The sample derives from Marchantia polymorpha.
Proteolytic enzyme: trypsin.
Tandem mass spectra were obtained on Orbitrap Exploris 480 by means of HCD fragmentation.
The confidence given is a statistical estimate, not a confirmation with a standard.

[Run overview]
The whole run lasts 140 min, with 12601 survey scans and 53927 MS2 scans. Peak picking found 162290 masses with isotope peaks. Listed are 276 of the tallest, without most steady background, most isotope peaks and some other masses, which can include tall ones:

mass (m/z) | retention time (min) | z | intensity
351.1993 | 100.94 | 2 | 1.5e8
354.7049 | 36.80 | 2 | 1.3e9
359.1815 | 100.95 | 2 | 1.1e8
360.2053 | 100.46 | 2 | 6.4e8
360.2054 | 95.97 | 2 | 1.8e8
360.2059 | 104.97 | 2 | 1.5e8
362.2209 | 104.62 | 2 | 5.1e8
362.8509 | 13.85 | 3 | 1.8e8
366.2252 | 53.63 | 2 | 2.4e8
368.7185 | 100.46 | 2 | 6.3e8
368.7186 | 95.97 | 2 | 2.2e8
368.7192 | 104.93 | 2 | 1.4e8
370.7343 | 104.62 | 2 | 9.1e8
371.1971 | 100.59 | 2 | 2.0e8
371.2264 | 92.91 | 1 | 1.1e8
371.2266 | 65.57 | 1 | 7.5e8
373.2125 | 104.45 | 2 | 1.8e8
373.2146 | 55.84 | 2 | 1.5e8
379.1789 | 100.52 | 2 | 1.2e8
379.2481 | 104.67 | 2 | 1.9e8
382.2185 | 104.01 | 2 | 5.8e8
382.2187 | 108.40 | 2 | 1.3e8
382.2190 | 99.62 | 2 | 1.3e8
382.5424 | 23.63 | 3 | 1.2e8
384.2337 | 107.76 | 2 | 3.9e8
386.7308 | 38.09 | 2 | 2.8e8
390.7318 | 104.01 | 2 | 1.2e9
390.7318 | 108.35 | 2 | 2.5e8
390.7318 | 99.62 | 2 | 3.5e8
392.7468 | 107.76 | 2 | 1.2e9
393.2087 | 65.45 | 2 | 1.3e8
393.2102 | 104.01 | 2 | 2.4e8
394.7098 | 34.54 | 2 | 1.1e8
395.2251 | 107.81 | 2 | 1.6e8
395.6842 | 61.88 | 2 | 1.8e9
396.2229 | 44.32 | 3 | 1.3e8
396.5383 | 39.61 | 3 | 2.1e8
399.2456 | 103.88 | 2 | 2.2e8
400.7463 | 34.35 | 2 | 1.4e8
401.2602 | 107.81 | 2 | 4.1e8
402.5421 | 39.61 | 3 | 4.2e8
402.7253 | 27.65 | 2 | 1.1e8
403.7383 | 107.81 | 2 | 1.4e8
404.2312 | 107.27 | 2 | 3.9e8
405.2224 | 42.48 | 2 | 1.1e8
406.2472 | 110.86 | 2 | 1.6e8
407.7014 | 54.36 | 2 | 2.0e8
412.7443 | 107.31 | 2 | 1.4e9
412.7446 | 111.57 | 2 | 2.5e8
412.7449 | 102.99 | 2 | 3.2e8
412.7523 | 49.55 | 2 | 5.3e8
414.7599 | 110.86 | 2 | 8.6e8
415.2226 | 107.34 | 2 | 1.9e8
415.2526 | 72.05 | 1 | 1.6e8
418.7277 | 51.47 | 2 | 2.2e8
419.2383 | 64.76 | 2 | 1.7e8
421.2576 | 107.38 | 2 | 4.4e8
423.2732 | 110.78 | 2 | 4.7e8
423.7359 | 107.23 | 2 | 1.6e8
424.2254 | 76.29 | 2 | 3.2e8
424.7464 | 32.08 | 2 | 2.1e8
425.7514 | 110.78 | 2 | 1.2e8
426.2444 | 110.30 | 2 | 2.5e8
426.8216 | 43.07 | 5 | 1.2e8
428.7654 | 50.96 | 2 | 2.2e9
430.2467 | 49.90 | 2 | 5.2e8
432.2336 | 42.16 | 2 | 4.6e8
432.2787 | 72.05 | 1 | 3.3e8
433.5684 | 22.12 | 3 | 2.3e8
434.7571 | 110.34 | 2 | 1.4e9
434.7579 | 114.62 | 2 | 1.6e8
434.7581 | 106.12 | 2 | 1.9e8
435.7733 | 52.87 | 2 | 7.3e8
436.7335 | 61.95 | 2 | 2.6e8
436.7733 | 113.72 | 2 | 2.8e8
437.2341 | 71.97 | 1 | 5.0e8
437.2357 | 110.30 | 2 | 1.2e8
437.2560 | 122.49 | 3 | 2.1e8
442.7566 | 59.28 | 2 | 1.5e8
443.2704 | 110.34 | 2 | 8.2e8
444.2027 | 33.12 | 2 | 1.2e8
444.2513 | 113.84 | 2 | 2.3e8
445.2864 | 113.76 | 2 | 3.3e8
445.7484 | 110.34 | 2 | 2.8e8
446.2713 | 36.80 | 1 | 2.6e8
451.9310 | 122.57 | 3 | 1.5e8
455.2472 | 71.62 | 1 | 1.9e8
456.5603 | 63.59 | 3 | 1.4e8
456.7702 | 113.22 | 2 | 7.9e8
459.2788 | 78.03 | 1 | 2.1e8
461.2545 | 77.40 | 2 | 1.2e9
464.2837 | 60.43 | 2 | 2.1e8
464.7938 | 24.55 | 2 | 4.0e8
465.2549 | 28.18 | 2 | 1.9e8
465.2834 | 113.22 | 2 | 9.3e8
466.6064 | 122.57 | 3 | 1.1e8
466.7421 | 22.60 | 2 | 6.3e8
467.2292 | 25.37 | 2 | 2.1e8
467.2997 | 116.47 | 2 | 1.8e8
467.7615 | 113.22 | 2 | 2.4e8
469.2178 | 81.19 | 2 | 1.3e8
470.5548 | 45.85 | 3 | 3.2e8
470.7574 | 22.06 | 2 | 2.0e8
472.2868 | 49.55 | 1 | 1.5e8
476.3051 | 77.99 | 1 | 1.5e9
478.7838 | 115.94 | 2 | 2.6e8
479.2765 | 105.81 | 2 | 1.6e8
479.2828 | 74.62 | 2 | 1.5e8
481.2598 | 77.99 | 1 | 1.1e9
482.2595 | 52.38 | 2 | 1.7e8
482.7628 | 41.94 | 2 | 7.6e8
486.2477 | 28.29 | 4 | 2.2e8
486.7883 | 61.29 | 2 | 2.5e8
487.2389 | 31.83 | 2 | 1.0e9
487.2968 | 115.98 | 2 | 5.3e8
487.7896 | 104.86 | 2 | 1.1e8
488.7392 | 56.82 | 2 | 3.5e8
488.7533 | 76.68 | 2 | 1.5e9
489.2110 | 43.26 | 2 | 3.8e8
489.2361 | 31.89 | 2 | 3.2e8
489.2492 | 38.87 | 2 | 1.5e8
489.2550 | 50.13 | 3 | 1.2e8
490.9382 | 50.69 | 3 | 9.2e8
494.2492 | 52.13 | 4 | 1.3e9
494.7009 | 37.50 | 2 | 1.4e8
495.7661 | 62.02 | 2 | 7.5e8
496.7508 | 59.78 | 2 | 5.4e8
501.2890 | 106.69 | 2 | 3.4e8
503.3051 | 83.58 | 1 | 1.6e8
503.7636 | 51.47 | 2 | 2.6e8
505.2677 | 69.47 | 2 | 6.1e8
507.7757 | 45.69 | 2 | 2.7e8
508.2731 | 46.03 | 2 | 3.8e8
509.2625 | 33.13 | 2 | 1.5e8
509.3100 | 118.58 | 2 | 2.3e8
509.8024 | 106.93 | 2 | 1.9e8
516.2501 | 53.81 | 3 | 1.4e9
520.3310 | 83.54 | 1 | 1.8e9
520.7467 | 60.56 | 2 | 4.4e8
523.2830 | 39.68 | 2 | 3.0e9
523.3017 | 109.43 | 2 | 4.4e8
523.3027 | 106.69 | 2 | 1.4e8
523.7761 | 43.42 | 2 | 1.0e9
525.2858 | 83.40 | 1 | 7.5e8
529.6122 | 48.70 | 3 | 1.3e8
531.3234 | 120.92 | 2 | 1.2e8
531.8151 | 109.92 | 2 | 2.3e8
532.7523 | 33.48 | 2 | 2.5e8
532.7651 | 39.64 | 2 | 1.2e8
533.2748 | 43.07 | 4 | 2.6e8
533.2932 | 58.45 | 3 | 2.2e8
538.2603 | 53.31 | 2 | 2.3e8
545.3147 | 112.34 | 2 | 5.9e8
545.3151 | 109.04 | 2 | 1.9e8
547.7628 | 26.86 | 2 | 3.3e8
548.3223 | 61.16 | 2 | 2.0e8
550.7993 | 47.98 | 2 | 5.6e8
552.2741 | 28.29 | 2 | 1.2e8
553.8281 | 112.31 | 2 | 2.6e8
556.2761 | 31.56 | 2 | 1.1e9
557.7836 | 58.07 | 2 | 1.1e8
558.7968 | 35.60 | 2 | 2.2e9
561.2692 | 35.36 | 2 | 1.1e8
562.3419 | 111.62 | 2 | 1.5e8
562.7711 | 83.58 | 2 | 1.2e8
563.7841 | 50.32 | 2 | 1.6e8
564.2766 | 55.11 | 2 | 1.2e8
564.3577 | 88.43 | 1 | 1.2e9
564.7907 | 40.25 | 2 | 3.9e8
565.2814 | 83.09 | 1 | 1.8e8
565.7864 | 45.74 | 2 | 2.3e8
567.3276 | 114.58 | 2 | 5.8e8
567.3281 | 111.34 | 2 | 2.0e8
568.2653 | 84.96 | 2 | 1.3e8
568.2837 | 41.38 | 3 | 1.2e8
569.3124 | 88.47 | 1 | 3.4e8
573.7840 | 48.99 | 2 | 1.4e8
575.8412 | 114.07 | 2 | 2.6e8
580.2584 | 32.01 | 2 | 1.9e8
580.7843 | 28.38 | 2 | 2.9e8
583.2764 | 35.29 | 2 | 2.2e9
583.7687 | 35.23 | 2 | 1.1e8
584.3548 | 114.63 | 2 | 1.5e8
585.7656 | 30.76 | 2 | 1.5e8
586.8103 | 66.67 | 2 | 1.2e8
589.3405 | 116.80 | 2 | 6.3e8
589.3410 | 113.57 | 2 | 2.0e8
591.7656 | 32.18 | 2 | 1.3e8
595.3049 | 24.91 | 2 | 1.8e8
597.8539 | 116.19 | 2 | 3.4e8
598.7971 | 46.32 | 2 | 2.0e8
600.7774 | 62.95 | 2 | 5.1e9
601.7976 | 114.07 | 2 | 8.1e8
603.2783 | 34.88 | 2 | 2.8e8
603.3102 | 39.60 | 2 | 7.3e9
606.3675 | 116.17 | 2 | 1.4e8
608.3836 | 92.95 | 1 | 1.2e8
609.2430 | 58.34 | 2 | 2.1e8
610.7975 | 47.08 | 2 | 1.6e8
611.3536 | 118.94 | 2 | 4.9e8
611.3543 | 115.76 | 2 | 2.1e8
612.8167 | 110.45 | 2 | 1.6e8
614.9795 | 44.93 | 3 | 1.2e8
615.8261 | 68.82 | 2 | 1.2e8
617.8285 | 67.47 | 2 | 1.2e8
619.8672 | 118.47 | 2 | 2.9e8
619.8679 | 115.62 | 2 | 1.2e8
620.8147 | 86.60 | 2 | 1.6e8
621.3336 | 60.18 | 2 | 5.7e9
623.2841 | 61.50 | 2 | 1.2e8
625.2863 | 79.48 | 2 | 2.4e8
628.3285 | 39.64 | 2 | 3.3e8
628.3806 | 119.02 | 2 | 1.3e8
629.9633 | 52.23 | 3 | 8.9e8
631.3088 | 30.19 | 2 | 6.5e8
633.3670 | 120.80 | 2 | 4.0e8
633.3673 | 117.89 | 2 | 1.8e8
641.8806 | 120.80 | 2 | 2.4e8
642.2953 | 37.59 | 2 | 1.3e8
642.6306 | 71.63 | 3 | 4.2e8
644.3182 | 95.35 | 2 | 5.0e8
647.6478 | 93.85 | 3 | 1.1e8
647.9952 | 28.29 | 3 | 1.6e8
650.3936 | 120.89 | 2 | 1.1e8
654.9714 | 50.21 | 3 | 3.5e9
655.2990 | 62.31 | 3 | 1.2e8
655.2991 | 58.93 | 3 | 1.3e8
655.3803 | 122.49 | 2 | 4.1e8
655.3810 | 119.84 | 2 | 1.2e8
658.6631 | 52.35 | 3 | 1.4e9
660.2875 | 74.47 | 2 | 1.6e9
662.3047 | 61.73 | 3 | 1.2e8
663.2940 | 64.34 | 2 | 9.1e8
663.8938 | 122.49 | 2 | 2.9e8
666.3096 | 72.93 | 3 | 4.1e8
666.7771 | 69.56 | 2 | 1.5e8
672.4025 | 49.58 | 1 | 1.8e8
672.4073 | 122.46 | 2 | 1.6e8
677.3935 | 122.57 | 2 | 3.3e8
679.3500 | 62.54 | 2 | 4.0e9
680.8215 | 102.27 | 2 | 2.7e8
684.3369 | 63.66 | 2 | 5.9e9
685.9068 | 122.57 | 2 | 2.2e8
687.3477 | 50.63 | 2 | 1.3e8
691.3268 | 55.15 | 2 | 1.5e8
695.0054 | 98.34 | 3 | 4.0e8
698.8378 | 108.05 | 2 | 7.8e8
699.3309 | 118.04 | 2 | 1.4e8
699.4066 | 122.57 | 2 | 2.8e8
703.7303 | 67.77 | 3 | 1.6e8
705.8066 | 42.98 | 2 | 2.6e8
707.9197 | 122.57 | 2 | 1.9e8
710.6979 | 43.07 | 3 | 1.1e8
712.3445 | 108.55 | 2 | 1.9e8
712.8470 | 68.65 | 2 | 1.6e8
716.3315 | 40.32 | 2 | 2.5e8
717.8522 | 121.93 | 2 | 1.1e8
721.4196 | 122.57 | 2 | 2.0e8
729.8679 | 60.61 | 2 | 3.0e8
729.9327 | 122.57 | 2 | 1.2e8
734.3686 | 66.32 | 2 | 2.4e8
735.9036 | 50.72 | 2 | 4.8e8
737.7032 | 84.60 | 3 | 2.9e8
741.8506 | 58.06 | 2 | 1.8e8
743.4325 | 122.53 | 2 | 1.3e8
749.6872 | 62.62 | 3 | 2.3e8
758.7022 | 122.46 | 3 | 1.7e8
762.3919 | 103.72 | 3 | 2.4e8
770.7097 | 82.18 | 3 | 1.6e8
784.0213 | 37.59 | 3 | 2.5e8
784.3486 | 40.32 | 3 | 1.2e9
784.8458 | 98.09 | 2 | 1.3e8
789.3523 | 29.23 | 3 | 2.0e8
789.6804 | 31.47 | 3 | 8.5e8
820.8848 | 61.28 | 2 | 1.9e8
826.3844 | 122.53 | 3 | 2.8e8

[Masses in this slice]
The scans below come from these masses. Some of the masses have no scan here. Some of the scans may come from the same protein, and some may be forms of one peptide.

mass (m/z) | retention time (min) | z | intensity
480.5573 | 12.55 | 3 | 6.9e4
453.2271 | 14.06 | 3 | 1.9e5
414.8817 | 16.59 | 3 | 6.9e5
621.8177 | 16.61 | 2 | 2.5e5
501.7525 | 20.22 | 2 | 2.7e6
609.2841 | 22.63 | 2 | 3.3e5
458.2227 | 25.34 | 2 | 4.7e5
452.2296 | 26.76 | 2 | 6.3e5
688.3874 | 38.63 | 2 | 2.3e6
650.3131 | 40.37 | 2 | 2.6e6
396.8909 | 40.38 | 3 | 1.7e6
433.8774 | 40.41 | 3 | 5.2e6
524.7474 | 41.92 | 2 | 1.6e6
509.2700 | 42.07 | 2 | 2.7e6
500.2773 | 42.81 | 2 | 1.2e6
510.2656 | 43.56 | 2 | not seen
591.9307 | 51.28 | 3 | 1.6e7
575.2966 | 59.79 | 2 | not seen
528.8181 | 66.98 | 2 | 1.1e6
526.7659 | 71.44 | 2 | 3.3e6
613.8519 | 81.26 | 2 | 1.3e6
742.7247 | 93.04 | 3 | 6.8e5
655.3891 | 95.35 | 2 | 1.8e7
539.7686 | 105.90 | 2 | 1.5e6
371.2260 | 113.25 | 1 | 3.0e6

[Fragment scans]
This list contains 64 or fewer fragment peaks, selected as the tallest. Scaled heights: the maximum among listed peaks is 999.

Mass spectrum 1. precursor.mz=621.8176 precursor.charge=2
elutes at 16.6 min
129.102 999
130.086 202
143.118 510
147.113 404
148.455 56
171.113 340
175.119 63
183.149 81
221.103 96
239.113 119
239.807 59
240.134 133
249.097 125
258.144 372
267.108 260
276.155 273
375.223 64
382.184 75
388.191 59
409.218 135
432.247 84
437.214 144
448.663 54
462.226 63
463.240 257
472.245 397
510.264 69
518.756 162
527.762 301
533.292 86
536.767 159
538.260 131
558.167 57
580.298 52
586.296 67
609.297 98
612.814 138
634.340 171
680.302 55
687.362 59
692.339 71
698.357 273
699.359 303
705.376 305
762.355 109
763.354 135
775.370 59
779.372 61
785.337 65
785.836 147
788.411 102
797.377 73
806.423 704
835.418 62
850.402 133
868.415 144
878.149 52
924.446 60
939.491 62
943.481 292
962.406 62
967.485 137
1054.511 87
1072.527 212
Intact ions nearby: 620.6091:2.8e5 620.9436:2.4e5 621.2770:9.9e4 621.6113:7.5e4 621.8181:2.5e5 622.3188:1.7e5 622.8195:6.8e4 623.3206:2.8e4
Assignment: AVEHTATTGVEK [99%]
From: Cation/H+ exchanger transmembrane domain-containing protein (AXG93_93s1070, A0A176WS88)
Explained peaks:
y1 147.113
y2 276.155
y3 375.223
y4 432.247
y5 533.292
y6 634.340
y7 705.376
y8 806.423
y9 943.481
y9^2 472.245
y10 1072.527
y10^2 536.767
y11^2 586.296
b2 171.113
b4 437.214
b5 538.260
b6 609.297
b9 868.415
b10 967.485
y1-18 129.102
y1-17 130.086
y2-18 258.144
y7-18 687.362
y8-18 788.411
y9-18^2 463.240
y10-18 1054.511
y10-18^2 527.762
b7-18 692.339
b9-18 850.402
a2 143.118
a4 409.218
a5 510.264
a10 939.491
p-18^2 612.814
internal HT-18 221.103
internal HT 239.113
internal EH-18 249.097
internal EH 267.108

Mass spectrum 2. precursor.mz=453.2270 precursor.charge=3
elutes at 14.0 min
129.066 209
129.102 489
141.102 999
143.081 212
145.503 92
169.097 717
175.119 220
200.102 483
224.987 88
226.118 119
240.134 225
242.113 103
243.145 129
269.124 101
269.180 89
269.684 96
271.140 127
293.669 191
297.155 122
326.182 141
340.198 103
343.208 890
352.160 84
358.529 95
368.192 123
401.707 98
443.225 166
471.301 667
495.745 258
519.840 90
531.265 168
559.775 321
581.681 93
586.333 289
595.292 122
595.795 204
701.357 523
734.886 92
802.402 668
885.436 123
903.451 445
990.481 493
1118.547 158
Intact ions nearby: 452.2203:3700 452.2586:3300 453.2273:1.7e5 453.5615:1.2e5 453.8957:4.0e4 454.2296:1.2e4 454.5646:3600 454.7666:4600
Assignment: PAAGASTTDDKPAR [99%]
From: Translation initiation factor IF-2, chloroplastic (AXG93_2189s1110, A0A176WQT9)
Explained peaks:
y1 175.119
y3 343.208
y4 471.301
y5 586.333
y5^2 293.669
y6 701.357
y7 802.402
y7^2 401.707
y8 903.451
y9 990.481
y9^2 495.745
y10^2 531.265
y11 1118.547
y11^2 559.775
y12^2 595.292
b2 169.097
b3 240.134
b4 297.155
b5 368.192
y3-17 326.182
y8-18 885.436
y8-18^2 443.225
a2 141.102
a5 340.198
internal AG 129.066
internal AA 143.081
internal AAG 200.102
internal AAGA 271.140

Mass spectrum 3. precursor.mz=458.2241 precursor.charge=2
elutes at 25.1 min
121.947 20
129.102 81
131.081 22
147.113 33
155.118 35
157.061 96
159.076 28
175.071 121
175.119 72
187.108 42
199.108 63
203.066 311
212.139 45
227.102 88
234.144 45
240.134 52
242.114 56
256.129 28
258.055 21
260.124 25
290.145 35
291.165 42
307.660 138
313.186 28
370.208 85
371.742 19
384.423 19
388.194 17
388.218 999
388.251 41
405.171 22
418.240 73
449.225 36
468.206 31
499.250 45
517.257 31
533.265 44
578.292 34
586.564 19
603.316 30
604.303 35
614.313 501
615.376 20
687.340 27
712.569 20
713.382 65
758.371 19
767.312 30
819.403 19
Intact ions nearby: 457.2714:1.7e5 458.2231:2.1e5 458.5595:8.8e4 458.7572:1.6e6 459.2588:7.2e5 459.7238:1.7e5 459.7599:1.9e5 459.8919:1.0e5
Assignment: SDVPEPGSK [99%]
From: Uncharacterized protein (AXG93_2490s1220, A0A176W788)
Explained peaks:
y1 147.113
y2 234.144
y3 291.165
y4 388.218
y5 517.257
y6 614.313
y6^2 307.660
y7 713.382
b2 203.066
y1-18 129.102
y4-18 370.208
y5-18 499.250
a2 175.071
internal PE-28 199.108
internal PE 227.102
internal PGS 242.114
internal PEPGS 468.206

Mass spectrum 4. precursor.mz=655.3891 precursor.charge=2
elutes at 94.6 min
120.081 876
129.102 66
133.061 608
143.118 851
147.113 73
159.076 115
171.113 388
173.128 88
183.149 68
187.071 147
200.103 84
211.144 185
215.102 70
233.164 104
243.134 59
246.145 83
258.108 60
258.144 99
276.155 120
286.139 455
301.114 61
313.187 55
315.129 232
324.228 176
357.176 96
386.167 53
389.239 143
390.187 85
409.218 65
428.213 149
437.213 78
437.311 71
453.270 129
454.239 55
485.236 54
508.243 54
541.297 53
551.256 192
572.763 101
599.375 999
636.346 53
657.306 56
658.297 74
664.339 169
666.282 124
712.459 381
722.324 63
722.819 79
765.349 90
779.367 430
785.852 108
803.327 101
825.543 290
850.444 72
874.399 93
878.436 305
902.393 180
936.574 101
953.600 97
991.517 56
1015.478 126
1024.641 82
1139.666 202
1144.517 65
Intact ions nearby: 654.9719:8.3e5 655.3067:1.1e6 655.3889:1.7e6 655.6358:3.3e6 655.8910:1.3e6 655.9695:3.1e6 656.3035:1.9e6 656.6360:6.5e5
Assignment: AVDAQLLPLIEK [99%]
From: Large ribosomal subunit protein uL6 N-terminal domain-containing protein (AXG93_4421s1160, A0A176WI35)
Explained peaks:
y1 147.113
y2 276.155
y3 389.239
y5 599.375
y6 712.459
y7 825.543
y8 953.600
y9 1024.641
y10 1139.666
b2 171.113
b3 286.139
b4 357.176
b5 485.236
y1-18 129.102
y8-17 936.574
a2 143.118
a3 258.144
internal DA-28 159.076
internal LP-28 183.149
internal DA 187.071
internal AQ 200.103
internal LP 211.144
internal VD 215.102
internal IE 243.134
internal AQL 313.187
internal DAQ 315.129
internal LLP 324.228
internal DAQL 428.213
internal LLPL 437.311
internal PLIE 453.270

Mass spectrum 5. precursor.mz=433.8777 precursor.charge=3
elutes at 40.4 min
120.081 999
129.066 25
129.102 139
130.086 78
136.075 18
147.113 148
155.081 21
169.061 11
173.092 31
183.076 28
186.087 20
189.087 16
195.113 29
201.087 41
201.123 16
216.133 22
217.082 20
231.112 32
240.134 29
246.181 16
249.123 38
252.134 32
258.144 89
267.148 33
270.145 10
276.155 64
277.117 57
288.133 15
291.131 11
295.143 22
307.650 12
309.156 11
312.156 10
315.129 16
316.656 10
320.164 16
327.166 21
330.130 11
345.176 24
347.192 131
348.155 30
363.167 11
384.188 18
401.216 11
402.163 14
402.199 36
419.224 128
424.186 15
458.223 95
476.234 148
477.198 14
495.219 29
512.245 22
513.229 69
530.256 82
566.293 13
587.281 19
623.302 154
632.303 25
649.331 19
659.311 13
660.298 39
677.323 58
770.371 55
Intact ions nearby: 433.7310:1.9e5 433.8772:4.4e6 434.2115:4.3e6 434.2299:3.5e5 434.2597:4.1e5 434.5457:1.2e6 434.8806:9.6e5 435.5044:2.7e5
Assignment: KSEGQFFEAEK [99%]
From: Large ribosomal subunit protein uL6 N-terminal domain-containing protein (AXG93_4421s1160, A0A176WI35)
Explained peaks:
y1 147.113
y2 276.155
y3 347.192
y4 476.234
y5 623.302
y5^2 312.156
y6 770.371
b2 216.133
b3 345.176
b3^2 173.092
b4 402.199
b5 530.256
b6 677.323
y1-18 129.102
y1-17 130.086
y2-18 258.144
y4-18 458.223
b3-18 327.166
b4-18 384.188
b5-18 512.245
b5-17 513.229
b6-18 659.311
b6-17 660.298
a6 649.331
internal EA-18 183.076
internal GQ 186.087
internal SE-28 189.087
internal EA 201.087
internal SE 217.082
internal FE-28 249.123
internal FF-28 267.148
internal FE 277.117
internal FF 295.143
internal EGQ 315.129
internal EAE 330.130
internal FEA 348.155
internal SEGQ 402.163
internal FFE 424.186
internal FEAE 477.198
internal FFEA 495.219
imm. F 120.081

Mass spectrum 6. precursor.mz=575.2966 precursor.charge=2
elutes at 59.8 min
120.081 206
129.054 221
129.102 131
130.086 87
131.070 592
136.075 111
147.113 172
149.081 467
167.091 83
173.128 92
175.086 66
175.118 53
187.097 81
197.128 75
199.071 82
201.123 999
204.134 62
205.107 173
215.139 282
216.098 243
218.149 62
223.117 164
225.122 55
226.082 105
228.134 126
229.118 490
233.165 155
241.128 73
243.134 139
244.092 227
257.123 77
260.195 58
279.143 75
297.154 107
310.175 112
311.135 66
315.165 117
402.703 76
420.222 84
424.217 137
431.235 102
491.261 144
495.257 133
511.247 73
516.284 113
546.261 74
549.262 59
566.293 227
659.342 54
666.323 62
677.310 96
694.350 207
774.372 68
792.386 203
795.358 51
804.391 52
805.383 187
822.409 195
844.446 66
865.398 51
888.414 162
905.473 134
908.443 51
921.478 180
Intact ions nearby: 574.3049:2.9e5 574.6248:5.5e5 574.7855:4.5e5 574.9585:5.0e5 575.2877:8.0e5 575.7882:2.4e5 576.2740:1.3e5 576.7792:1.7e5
Assignment: DIVQQAANYK [99%]
From: Ribosomal protein eL8/eL30/eS12/Gadd45 domain-containing protein (AXG93_2035s1750, A0A176VR40)
Explained peaks:
y1 147.113
y2 310.175
y3 424.217
y4 495.257
y5 566.293
y6 694.350
y7 822.409
y8 921.478
b2 229.118
y1-18 129.102
y1-17 130.086
y5-17 549.262
y7-17 805.383
a2 201.123
internal AAN 257.123
imm. Y 136.075

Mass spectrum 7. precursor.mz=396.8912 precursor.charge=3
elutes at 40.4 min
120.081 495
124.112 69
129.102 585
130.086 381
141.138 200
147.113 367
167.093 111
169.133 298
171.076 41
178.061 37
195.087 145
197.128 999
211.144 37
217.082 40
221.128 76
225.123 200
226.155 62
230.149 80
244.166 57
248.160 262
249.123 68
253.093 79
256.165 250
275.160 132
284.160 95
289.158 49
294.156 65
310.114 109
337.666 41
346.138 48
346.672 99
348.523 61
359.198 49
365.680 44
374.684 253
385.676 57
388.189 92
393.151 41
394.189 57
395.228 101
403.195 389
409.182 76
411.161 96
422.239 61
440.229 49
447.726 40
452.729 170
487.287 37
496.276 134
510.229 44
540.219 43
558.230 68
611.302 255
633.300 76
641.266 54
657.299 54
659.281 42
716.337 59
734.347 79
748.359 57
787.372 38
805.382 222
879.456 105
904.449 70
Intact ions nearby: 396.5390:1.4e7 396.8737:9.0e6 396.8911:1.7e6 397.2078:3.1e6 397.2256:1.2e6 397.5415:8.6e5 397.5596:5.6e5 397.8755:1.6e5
Assignment: IPVSGTFDKPK [95%]
From: Uncharacterized protein (AXG93_2490s1220, A0A176W788)
Explained peaks:
y1 147.113
y2 244.166
y4 487.287
y8 879.456
y8^2 440.229
b2 211.144
y1-18 129.102
y1-17 130.086
y2-18 226.155
y6-18^2 359.198
imm. F 120.081

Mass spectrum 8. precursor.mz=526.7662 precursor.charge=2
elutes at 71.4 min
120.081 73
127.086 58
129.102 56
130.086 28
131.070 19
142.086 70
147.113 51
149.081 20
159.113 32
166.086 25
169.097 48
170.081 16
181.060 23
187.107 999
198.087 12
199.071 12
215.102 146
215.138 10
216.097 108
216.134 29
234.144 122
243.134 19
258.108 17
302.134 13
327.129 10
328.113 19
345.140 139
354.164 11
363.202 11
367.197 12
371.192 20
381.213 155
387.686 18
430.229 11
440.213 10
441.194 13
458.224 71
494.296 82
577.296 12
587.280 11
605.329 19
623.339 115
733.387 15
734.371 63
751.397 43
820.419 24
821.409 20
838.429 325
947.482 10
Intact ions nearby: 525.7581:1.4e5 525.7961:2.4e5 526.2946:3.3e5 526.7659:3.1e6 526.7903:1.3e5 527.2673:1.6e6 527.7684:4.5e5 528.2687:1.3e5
Assignment: DVSQELFSK [99%]
From: MSP domain-containing protein (AXG93_3005s1240, A0A176WLE5)
Explained peaks:
y1 147.113
y2 234.144
y3 381.213
y4 494.296
y5 623.339
y6 751.397
y7 838.429
b2 215.102
b3 302.134
y1-18 129.102
y1-17 130.086
y2-18 216.134
y3-18 363.202
y5-18 605.329
y6-18 733.387
y6-17 734.371
y6-18^2 367.197
y7-18 820.419
y7-17 821.409
a2 187.107
internal SQ-18 198.087
internal EL-28 215.138
internal SQ 216.097
internal EL 243.134
internal QE 258.108
internal SQE-18 327.129
internal SQE 345.140
internal QEL 371.192
internal SQEL 458.224
imm. F 120.081

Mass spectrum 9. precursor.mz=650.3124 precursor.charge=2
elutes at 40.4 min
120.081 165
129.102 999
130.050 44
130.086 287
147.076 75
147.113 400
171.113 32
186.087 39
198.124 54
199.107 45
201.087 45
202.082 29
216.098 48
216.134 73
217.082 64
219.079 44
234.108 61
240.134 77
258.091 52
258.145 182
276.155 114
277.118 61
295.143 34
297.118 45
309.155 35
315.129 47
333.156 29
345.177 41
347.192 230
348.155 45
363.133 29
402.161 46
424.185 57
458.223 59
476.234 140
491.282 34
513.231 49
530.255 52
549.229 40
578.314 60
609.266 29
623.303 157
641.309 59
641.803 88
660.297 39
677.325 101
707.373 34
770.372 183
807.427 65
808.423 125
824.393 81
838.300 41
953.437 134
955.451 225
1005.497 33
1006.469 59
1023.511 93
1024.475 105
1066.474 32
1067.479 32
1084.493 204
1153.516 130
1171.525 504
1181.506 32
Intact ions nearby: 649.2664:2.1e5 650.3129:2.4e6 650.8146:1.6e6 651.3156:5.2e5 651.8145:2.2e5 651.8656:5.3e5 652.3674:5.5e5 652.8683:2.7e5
The same neutral mass as scan 5, at another charge and at about the same time. The peaks in common include scan 5's b5, b6, y1, y2, y3, y4, y5 and y6.
Assignment: KSEGQFFEAEK [99%]
From: Large ribosomal subunit protein uL6 N-terminal domain-containing protein (AXG93_4421s1160, A0A176WI35)
Explained peaks:
y1 147.113
y2 276.155
y3 347.192
y4 476.234
y5 623.303
y6 770.372
y8 955.451
y9 1084.493
y10 1171.525
b2 216.134
b3 345.177
b5 530.255
b6 677.325
b7 824.393
b8 953.437
b9 1024.475
b10 1153.516
y1-18 129.102
y1-17 130.086
y2-18 258.145
y4-18 458.223
y9-18 1066.474
b2-18 198.124
b2-17 199.107
b5-17 513.231
b6-17 660.297
b9-18 1006.469
p-18^2 641.309
p-17^2 641.803
internal GQ 186.087
internal EA 201.087
internal SE 217.082
internal FE 277.118
internal FF 295.143
internal EGQ-18 297.118
internal EGQ 315.129
internal GQF 333.156
internal FEA 348.155
internal SEGQ 402.161
internal FFE 424.185
imm. F 120.081
y9-18 13C 1067.479

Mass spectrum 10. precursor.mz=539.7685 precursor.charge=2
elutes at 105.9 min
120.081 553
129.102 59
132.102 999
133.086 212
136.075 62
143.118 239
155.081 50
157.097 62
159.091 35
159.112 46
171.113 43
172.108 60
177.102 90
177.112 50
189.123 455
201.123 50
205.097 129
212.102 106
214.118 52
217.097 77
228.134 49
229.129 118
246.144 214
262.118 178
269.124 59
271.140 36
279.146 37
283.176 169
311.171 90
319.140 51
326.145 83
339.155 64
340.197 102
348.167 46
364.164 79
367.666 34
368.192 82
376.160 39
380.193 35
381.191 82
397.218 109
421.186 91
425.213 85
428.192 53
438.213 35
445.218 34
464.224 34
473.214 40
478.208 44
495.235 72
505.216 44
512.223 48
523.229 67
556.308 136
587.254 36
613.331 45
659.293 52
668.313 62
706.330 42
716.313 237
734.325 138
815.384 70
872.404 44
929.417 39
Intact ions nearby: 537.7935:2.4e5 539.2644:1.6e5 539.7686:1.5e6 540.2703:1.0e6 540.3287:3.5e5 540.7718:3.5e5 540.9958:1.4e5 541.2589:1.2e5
Assignment: no peptide assigned

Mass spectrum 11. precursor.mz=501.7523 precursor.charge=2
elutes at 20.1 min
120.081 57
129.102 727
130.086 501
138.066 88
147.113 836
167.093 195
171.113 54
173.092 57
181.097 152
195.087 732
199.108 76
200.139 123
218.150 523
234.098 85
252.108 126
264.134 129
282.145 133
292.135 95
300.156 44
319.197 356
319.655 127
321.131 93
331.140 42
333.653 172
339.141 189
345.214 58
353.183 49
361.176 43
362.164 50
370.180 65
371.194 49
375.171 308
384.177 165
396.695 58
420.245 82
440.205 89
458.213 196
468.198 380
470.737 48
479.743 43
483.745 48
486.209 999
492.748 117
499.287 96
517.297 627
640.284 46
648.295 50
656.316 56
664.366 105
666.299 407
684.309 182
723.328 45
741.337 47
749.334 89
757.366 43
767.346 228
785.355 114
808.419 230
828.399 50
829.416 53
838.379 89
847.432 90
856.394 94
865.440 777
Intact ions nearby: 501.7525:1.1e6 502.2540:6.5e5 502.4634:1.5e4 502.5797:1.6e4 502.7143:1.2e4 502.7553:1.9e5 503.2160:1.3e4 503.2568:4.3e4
Assignment: HGGSFPTTAK [99%]
From: Large ribosomal subunit protein uL6 N-terminal domain-containing protein (AXG93_4421s1160, A0A176WI35)
Explained peaks:
y1 147.113
y2 218.150
y3 319.197
y4 420.245
y5 517.297
y6 664.366
y8 808.419
y9 865.440
b2 195.087
b3 252.108
b4 339.141
b5 486.209
b6^2 292.135
b7 684.309
b8 785.355
b9 856.394
y1-18 129.102
y1-17 130.086
y2-18 200.139
y5-18 499.287
y9-18 847.432
b3-18 234.098
b4-18 321.131
b5-18 468.198
b7-18 666.299
b7-18^2 333.653
b8-18 767.346
b8-18^2 384.177
b9-18 838.379
a2 167.093
a5 458.213
a7 656.316
a8 757.366
a9 828.399
p-18^2 492.748
internal PT-28 171.113
internal TA 173.092
internal PT-18 181.097
internal PT 199.108
internal PTT-18 282.145
internal PTT 300.156
internal PTTA 371.194
imm. F 120.081

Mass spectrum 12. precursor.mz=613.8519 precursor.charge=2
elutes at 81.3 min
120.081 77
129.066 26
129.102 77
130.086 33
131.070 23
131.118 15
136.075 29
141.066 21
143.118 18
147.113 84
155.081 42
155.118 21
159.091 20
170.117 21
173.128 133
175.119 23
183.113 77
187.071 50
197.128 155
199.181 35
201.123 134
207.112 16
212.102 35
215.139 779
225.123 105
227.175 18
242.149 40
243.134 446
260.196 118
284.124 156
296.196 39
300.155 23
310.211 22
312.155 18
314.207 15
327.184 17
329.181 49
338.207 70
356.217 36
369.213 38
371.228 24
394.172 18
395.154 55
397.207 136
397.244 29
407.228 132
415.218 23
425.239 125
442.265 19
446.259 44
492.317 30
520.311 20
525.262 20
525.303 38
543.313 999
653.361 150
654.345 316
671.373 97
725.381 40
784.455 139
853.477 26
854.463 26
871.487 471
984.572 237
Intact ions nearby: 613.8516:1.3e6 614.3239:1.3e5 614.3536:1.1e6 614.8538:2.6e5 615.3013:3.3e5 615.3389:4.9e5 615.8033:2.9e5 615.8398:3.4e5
Assignment: ELLSIQPGELK [99%]
From: MSP domain-containing protein (AXG93_3005s1240, A0A176WLE5)
Explained peaks:
y1 147.113
y2 260.196
y4 446.259
y5 543.313
y6 671.373
y7 784.455
y8 871.487
y9 984.572
b2 243.134
b3 356.217
y1-18 129.102
y1-17 130.086
y3-18 371.228
y5-18 525.303
y6-18 653.361
y6-17 654.345
y6-18^2 327.184
y8-18 853.477
y8-17 854.463
b2-18 225.123
b3-18 338.207
b4-18 425.239
a2 215.139
internal PG 155.081
internal LS-28 173.128
internal LS-18 183.113
internal GE 187.071
internal LL-28 199.181
internal LS 201.123
internal LL 227.175
internal IQ 242.149
internal PGE 284.124
internal LLS-18 296.196
internal GEL 300.155
internal LLS 314.207
internal SIQ 329.181
internal PGEL 397.207
internal LSIQ 442.265

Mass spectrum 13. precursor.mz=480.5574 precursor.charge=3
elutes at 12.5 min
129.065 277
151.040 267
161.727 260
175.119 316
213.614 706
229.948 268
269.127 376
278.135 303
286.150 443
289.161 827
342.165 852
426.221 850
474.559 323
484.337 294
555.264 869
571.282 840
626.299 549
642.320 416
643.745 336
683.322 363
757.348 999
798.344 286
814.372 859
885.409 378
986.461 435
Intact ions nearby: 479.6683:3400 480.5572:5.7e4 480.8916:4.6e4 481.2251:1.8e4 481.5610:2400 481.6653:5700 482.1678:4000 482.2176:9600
Assignment: ERVEGADGAEHNR [99%]
From: Cation/H+ exchanger transmembrane domain-containing protein (AXG93_93s1070, A0A176WS88)
Explained peaks:
y1 175.119
y2 289.161
y3 426.221
y3^2 213.614
y4 555.264
y4^2 278.135
y5 626.299
y6 683.322
y6^2 342.165
y7 798.344
b2 286.150
b5 571.282
b6 642.320
b7 757.348
b8 814.372
b9 885.409
b2-17 269.127
p-18^3 474.559
internal GA 129.065

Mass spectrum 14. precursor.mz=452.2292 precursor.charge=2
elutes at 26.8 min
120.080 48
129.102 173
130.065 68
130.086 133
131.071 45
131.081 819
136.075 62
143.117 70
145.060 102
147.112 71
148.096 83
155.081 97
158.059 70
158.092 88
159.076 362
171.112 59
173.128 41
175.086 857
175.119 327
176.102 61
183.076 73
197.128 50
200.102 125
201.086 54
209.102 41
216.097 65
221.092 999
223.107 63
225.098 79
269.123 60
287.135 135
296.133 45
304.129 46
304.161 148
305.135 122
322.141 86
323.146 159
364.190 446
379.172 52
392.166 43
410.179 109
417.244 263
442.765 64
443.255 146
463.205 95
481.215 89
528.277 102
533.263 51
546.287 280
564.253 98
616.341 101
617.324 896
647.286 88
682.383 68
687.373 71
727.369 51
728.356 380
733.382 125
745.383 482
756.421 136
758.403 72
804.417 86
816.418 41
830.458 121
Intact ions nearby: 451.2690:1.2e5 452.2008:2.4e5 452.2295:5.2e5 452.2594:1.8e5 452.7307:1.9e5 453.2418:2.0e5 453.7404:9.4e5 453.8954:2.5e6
Assignment: SAQAELER [99%]
From: PH domain-containing protein (Mp_3g16960, A0AAF6B1M9)
Explained peaks:
y1 175.119
y2 304.161
y3 417.244
y4 546.287
y5 617.324
y6 745.383
y7 816.418
b2 159.076
b3 287.135
y1-17 158.092
y4-18 528.277
y6-18 727.369
y6-17 728.356
y6-18^2 364.190
b3-18 269.123
a2 131.081
internal AE-18 183.076
internal AQ 200.102
internal AE 201.086

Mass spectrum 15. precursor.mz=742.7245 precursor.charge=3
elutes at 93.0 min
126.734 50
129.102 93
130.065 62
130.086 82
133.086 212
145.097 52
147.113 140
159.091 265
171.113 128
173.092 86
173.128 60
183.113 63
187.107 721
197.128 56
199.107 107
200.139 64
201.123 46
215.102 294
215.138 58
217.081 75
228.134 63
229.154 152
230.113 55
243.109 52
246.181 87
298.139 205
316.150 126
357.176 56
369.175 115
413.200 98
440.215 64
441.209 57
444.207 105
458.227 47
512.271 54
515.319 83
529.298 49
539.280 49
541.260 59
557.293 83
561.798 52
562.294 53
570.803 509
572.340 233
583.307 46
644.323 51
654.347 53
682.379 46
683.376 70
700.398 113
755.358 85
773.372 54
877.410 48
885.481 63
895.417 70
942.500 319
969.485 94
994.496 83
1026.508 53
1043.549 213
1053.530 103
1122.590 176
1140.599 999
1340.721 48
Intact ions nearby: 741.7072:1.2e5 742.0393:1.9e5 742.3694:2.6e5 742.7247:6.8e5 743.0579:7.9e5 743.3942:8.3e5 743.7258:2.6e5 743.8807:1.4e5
Assignment: DVTAGLSELTVPTGGQQGPTAVK [99%]
From: MHD domain-containing protein (Mp_7g15640, A0AAF6C016)
Explained peaks:
y1 147.113
y2 246.181
y5 515.319
y6 572.340
y7 700.398
y9 885.481
y10 942.500
y11 1043.549
y12 1140.599
y12^2 570.803
y14 1340.721
b2 215.102
b3 316.150
b5 444.207
b6 557.293
b7 644.323
b8 773.372
y1-18 129.102
y1-17 130.086
y2-17 229.154
y4-17^2 201.123
y7-17 683.376
y12-18 1122.590
y12-18^2 561.798
y12-17^2 562.294
b3-18 298.139
b4-18 369.175
b6-18 539.280
b8-18 755.358
b10-18 969.485
a2 187.107
a6 529.298
internal TA-28 145.097
internal GL 171.113
internal TA 173.092
internal VP 197.128
internal PT 199.107
internal LT 215.138
internal SE 217.081
internal TAG 230.113
internal GGQ 243.109
internal PTGGQ 441.209

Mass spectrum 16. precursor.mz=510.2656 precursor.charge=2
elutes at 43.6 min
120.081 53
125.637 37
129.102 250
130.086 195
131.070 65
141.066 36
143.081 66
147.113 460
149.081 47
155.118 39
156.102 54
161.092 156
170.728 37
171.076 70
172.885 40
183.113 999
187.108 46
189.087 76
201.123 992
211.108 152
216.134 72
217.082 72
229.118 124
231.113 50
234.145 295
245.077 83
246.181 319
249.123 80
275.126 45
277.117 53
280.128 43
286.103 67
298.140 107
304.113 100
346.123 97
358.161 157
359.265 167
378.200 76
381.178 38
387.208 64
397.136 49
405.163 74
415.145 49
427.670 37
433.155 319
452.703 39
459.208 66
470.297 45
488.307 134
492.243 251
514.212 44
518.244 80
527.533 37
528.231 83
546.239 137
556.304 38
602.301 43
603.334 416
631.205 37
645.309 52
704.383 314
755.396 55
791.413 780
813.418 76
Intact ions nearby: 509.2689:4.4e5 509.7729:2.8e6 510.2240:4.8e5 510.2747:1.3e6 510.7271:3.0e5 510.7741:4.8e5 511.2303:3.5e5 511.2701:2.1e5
Assignment: EVSTDEIVK [99%]
From: ABC transporter B family member 28 (Mp_6g21450, A0AAF6BUJ3)
Explained peaks:
y1 147.113
y2 246.181
y3 359.265
y4 488.307
y5 603.334
y6 704.383
y7 791.413
b2 229.118
y1-18 129.102
y1-17 130.086
y4-18 470.297
y7-18^2 387.208
b2-18 211.108
b3-18 298.140
b5-18 514.212
a2 201.123
internal ST-28 161.092
internal ST-18 171.076
internal VS 187.108
internal ST 189.087
internal TD 217.082
internal DE 245.077
internal STD-18 286.103
internal STD 304.113
internal TDE 346.123
internal DEI 358.161
internal STDE 433.155
internal TDEI 459.208

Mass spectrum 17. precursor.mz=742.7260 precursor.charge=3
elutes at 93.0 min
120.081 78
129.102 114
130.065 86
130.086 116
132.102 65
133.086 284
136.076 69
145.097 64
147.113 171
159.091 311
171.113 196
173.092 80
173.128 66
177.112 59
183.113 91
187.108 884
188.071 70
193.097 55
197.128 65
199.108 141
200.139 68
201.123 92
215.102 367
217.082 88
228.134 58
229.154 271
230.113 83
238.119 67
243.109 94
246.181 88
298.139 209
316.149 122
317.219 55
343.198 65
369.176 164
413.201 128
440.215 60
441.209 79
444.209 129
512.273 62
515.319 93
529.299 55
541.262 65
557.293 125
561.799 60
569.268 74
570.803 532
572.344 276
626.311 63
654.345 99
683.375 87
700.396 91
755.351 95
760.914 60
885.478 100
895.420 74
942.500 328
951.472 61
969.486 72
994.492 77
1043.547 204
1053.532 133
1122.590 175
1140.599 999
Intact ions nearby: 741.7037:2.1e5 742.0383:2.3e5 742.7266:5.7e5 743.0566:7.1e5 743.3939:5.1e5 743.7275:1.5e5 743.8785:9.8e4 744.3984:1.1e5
The same precursor as scan 15 and at about the same time. The peaks in common include that scan's y5, y6, y7, y9, y10, y11, y12 and y12^2.
Assignment: DVTAGLSELTVPTGGQQGPTAVK [99%]
From: MHD domain-containing protein (Mp_7g15640, A0AAF6C016)
Explained peaks:
y1 147.113
y2 246.181
y3 317.219
y5 515.319
y6 572.344
y7 700.396
y9 885.478
y10 942.500
y11 1043.547
y12 1140.599
y12^2 570.803
b2 215.102
b3 316.149
b5 444.209
b6 557.293
y1-18 129.102
y1-17 130.086
y2-17 229.154
y4-17^2 201.123
y7-17 683.375
y12-18 1122.590
y12-18^2 561.799
b3-18 298.139
b4-18 369.176
b7-18 626.311
b8-18 755.351
b10-18 969.486
a2 187.108
a6 529.299
internal TA-28 145.097
internal GL 171.113
internal TA 173.092
internal VP 197.128
internal PT 199.108
internal SE 217.082
internal TAG 230.113
internal GGQ 243.109
internal TAGL 343.198
internal PTGGQ 441.209
internal PTGGQQ 569.268

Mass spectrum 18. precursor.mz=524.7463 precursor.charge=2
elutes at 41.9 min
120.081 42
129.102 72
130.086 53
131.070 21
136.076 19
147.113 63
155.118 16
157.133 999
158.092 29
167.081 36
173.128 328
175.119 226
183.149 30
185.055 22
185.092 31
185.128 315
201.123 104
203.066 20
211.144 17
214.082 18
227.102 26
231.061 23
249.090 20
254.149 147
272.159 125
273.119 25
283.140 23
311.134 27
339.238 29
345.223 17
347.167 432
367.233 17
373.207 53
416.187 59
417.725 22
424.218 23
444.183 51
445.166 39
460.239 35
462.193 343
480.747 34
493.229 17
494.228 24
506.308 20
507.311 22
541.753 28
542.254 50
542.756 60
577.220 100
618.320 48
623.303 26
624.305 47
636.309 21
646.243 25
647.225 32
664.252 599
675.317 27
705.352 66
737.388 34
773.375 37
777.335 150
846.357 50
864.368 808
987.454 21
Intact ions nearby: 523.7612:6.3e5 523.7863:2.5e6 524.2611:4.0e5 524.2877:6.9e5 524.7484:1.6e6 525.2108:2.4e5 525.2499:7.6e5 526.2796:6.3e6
Assignment: AISISDN[Deamidated]GDR [99%]
From: MSP domain-containing protein (AXG93_3005s1240, A0A176WLE5)
Explained peaks:
y1 175.119
y3 347.167
y4 462.193
y5 577.220
y6 664.252
y7 777.335
y8 864.368
b2 185.128
b3 272.159
y1-17 158.092
y2-17 273.119
y4-18 444.183
y4-17 445.166
y6-18 646.243
y6-17 647.225
y8-18 846.357
b3-18 254.149
b4-18 367.233
a2 157.133
internal IS-28 173.128
internal SD-18 185.055
internal IS 201.123
internal SD 203.066
internal DN[Deamidated] 231.061

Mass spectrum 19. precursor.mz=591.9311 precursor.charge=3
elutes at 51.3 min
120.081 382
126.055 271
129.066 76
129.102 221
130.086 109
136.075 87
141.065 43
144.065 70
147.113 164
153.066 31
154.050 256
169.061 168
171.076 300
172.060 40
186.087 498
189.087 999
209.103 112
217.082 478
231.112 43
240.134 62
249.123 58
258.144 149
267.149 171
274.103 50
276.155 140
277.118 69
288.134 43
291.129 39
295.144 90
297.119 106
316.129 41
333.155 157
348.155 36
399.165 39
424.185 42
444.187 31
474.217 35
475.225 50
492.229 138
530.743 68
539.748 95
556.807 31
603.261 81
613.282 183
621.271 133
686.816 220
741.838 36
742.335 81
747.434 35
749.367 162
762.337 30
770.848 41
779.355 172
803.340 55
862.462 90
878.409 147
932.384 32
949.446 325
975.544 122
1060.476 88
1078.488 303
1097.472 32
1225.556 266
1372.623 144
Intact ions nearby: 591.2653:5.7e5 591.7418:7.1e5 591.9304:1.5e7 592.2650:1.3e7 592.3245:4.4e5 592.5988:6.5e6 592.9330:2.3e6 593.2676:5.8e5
Assignment: SEGQFFEAEKESEEK [99%]
From: Large ribosomal subunit protein uL6 N-terminal domain-containing protein (AXG93_4421s1160, A0A176WI35)
Explained peaks:
y1 147.113
y2 276.155
y4 492.229
y5 621.271
y6 749.367
y7 878.409
y8 949.446
y8^2 475.225
y9 1078.488
y9^2 539.748
y10 1225.556
y10^2 613.282
y11 1372.623
y11^2 686.816
y13^2 779.355
b2 217.082
b3 274.103
y1-18 129.102
y1-17 130.086
y2-18 258.144
y4-18 474.217
y5-18 603.261
y9-18 1060.476
y9-18^2 530.743
y12-18^2 741.838
y12-17^2 742.335
y13-17^2 770.848
a2 189.087
internal GQ 186.087
internal FE-28 249.123
internal FF-28 267.149
internal FE 277.118
internal FF 295.144
internal GQF 333.155
internal FEA 348.155
internal FFE 424.185
imm. F 120.081

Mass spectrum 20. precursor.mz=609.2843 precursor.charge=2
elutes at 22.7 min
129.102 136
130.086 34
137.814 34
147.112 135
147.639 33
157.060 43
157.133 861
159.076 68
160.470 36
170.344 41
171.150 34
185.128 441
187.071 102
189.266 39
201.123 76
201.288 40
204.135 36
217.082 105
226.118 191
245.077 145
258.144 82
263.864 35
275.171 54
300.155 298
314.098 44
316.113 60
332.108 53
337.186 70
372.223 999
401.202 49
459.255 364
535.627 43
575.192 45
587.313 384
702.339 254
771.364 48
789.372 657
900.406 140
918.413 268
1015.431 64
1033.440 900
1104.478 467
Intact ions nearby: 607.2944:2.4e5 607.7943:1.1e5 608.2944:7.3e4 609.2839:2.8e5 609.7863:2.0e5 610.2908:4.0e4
Assignment: LADESDGASPQK [99%]
From: Vacuolar protein sorting-associated protein 51 homolog (AXG93_1247s1180, A0A176WQH3)
Explained peaks:
y1 147.112
y2 275.171
y3 372.223
y4 459.255
y6 587.313
y7 702.339
y8 789.372
y9 918.413
y10 1033.440
y11 1104.478
b2 185.128
b3 300.155
y1-18 129.102
y1-17 130.086
y2-17 258.144
y8-18 771.364
y9-18 900.406
y10-18 1015.431
a2 157.133
internal AS 159.076
internal AD 187.071
internal ES 217.082
internal PQ 226.118
internal DE 245.077
internal DES-18 314.098
internal ADE 316.113
internal DES 332.108

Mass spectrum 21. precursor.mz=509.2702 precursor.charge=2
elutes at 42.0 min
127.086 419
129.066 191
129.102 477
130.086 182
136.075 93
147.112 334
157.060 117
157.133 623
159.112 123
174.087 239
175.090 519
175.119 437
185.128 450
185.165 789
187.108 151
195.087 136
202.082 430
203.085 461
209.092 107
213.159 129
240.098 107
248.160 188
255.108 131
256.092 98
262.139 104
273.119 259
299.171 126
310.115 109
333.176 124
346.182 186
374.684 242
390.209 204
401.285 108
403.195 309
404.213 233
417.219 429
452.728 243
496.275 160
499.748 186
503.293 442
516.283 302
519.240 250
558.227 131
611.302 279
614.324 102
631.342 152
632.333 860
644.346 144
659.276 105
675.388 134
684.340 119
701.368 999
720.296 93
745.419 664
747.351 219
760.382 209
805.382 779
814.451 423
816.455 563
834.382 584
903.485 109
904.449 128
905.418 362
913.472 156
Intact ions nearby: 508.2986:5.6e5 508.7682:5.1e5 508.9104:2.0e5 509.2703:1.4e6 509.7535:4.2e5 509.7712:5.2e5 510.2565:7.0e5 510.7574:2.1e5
Assignment: NSALELSQR [99%]
From: MSP domain-containing protein (AXG93_3005s1240, A0A176WLE5)
Explained peaks:
y1 175.119
y3 390.209
y4 503.293
y5 632.333
y6 745.419
y7 816.455
y8 903.485
b2 202.082
b3 273.119
y5-18 614.324
b3-18 255.108
b3-17 256.092
b6-17 611.302
a2 174.087

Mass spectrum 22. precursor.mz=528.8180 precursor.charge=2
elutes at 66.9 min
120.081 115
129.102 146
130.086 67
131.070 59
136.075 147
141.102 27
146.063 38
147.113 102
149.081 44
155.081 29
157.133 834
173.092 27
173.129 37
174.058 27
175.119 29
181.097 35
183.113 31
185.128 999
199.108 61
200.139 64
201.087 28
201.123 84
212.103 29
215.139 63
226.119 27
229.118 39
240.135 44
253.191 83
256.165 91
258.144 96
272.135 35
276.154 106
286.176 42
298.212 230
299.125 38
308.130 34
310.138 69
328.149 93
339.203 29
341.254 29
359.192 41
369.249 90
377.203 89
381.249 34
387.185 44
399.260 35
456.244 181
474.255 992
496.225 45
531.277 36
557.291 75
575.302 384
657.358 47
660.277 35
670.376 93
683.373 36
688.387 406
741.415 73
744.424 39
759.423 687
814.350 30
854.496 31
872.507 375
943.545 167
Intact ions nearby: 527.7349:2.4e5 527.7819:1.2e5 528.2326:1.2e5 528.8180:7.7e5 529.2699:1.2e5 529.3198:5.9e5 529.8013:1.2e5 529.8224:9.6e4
Assignment: LALALTPTEK [99%]
From: Uncharacterized protein (AXG93_2490s1220, A0A176W788)
Explained peaks:
y1 147.113
y2 276.154
y3 377.203
y4 474.255
y5 575.302
y6 688.387
y7 759.423
y8 872.507
y9 943.545
b2 185.128
b3 298.212
b4 369.249
y1-18 129.102
y1-17 130.086
y2-18 258.144
y3-18 359.192
y4-18 456.244
y5-18 557.291
y6-18 670.376
y7-18 741.415
y8-18 854.496
a2 157.133
a4 341.254
internal TP-18 181.097
internal TP 199.108
internal LT 215.139
internal ALA 256.165
internal ALT 286.176
internal PTE-18 310.138
internal PTE 328.149
internal LALT 399.260

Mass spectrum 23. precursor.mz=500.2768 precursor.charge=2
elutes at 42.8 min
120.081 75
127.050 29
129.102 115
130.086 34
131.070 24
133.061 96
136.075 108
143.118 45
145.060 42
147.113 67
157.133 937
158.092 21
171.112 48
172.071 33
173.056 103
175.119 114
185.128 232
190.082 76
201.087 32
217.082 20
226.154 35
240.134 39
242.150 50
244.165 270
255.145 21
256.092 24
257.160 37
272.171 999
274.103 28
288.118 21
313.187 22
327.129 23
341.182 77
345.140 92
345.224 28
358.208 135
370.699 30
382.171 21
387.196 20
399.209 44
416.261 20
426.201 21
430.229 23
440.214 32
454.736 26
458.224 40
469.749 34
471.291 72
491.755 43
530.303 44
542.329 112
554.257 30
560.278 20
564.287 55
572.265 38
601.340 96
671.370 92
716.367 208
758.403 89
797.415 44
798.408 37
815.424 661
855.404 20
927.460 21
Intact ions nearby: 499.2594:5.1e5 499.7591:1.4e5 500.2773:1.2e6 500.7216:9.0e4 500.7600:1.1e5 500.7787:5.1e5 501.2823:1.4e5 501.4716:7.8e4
Assignment: ALGSEALNPK [99%]
From: Ribosomal protein eL8/eL30/eS12/Gadd45 domain-containing protein (AXG93_2035s1750, A0A176VR40)
Explained peaks:
y1 147.113
y2 244.165
y3 358.208
y4 471.291
y5 542.329
y6 671.370
y7 758.403
y8 815.424
b2 185.128
b3 242.150
b5 458.224
y1-18 129.102
y1-17 130.086
y2-18 226.154
y3-17 341.182
y7-18^2 370.699
y8-18 797.415
y8-18^2 399.209
b5-18 440.214
a2 157.133
a5 430.229
internal GS-18 127.050
internal LG-28 143.118
internal GS 145.060
internal LG 171.112
internal EA 201.087
internal SE 217.082
internal GSE-18 256.092
internal GSE 274.103
internal SEA 288.118
internal GSEA 345.140

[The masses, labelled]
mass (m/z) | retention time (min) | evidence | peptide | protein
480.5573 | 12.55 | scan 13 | ERVEGADGAEHNR | Cation/H+ exchanger transmembrane domain-containing protein (A0A176WS88)
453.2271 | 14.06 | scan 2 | PAAGASTTDDKPAR | Translation initiation factor IF-2, chloroplastic (A0A176WQT9)
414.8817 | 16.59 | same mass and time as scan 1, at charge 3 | AVEHTATTGVEK | Cation/H+ exchanger transmembrane domain-containing protein (A0A176WS88)
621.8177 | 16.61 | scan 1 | AVEHTATTGVEK | Cation/H+ exchanger transmembrane domain-containing protein (A0A176WS88)
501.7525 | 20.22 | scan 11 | HGGSFPTTAK | Large ribosomal subunit protein uL6 N-terminal domain-containing protein (A0A176WI35)
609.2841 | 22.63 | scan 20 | LADESDGASPQK | Vacuolar protein sorting-associated protein 51 homolog (A0A176WQH3)
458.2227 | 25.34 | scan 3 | SDVPEPGSK | Uncharacterized protein (A0A176W788)
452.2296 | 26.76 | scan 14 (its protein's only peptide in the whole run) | SAQAELER | PH domain-containing protein (A0AAF6B1M9) (rests on one peptide)
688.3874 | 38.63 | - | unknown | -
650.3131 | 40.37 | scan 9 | KSEGQFFEAEK | Large ribosomal subunit protein uL6 N-terminal domain-containing protein (A0A176WI35)
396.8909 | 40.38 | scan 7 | IPVSGTFDKPK | Uncharacterized protein (A0A176W788)
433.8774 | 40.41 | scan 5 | KSEGQFFEAEK | Large ribosomal subunit protein uL6 N-terminal domain-containing protein (A0A176WI35)
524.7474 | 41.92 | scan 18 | AISISDN[Deamidated]GDR | MSP domain-containing protein (A0A176WLE5)
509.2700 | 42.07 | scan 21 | NSALELSQR | MSP domain-containing protein (A0A176WLE5)
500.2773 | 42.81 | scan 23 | ALGSEALNPK | Ribosomal protein eL8/eL30/eS12/Gadd45 domain-containing protein (A0A176VR40)
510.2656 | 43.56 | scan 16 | EVSTDEIVK | ABC transporter B family member 28 (A0AAF6BUJ3)
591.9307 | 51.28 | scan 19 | SEGQFFEAEKESEEK | Large ribosomal subunit protein uL6 N-terminal domain-containing protein (A0A176WI35)
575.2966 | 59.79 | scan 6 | DIVQQAANYK | Ribosomal protein eL8/eL30/eS12/Gadd45 domain-containing protein (A0A176VR40)
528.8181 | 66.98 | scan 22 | LALALTPTEK | Uncharacterized protein (A0A176W788)
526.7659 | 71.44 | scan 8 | DVSQELFSK | MSP domain-containing protein (A0A176WLE5)
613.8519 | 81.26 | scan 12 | ELLSIQPGELK | MSP domain-containing protein (A0A176WLE5)
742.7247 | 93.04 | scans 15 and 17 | DVTAGLSELTVPTGGQQGPTAVK | MHD domain-containing protein (A0AAF6C016)
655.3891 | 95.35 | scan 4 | AVDAQLLPLIEK | Large ribosomal subunit protein uL6 N-terminal domain-containing protein (A0A176WI35)
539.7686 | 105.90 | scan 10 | unknown | -
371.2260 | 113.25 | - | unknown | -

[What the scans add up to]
- Scans 1 and 13: 2 peptides of Cation/H+ exchanger transmembrane domain-containing protein (AXG93_93s1070, A0A176WS88). These scans cover residues 352-364 and 372-383 of its 1060 residues.
- Scans 3, 7 and 22: 3 peptides of Uncharacterized protein (AXG93_2490s1220, A0A176W788). These scans cover residues 299-308, 586-596 and 632-640 of its 652 residues.
- Scans 4, 5, 9, 11 and 19: 4 peptides of Large ribosomal subunit protein uL6 N-terminal domain-containing protein (AXG93_4421s1160, A0A176WI35). These scans cover residues 41-50, 170-185 and 197-208 of its 233 residues.
- Scans 6 and 23: 2 peptides of Ribosomal protein eL8/eL30/eS12/Gadd45 domain-containing protein (AXG93_2035s1750, A0A176VR40). These scans cover residues 2-11 and 26-35 of its 130 residues.
- Scans 8, 12, 18 and 21: 4 peptides of MSP domain-containing protein (AXG93_3005s1240, A0A176WLE5). These scans cover residues 6-16, 103-111, 148-157 and 191-199 of its 253 residues.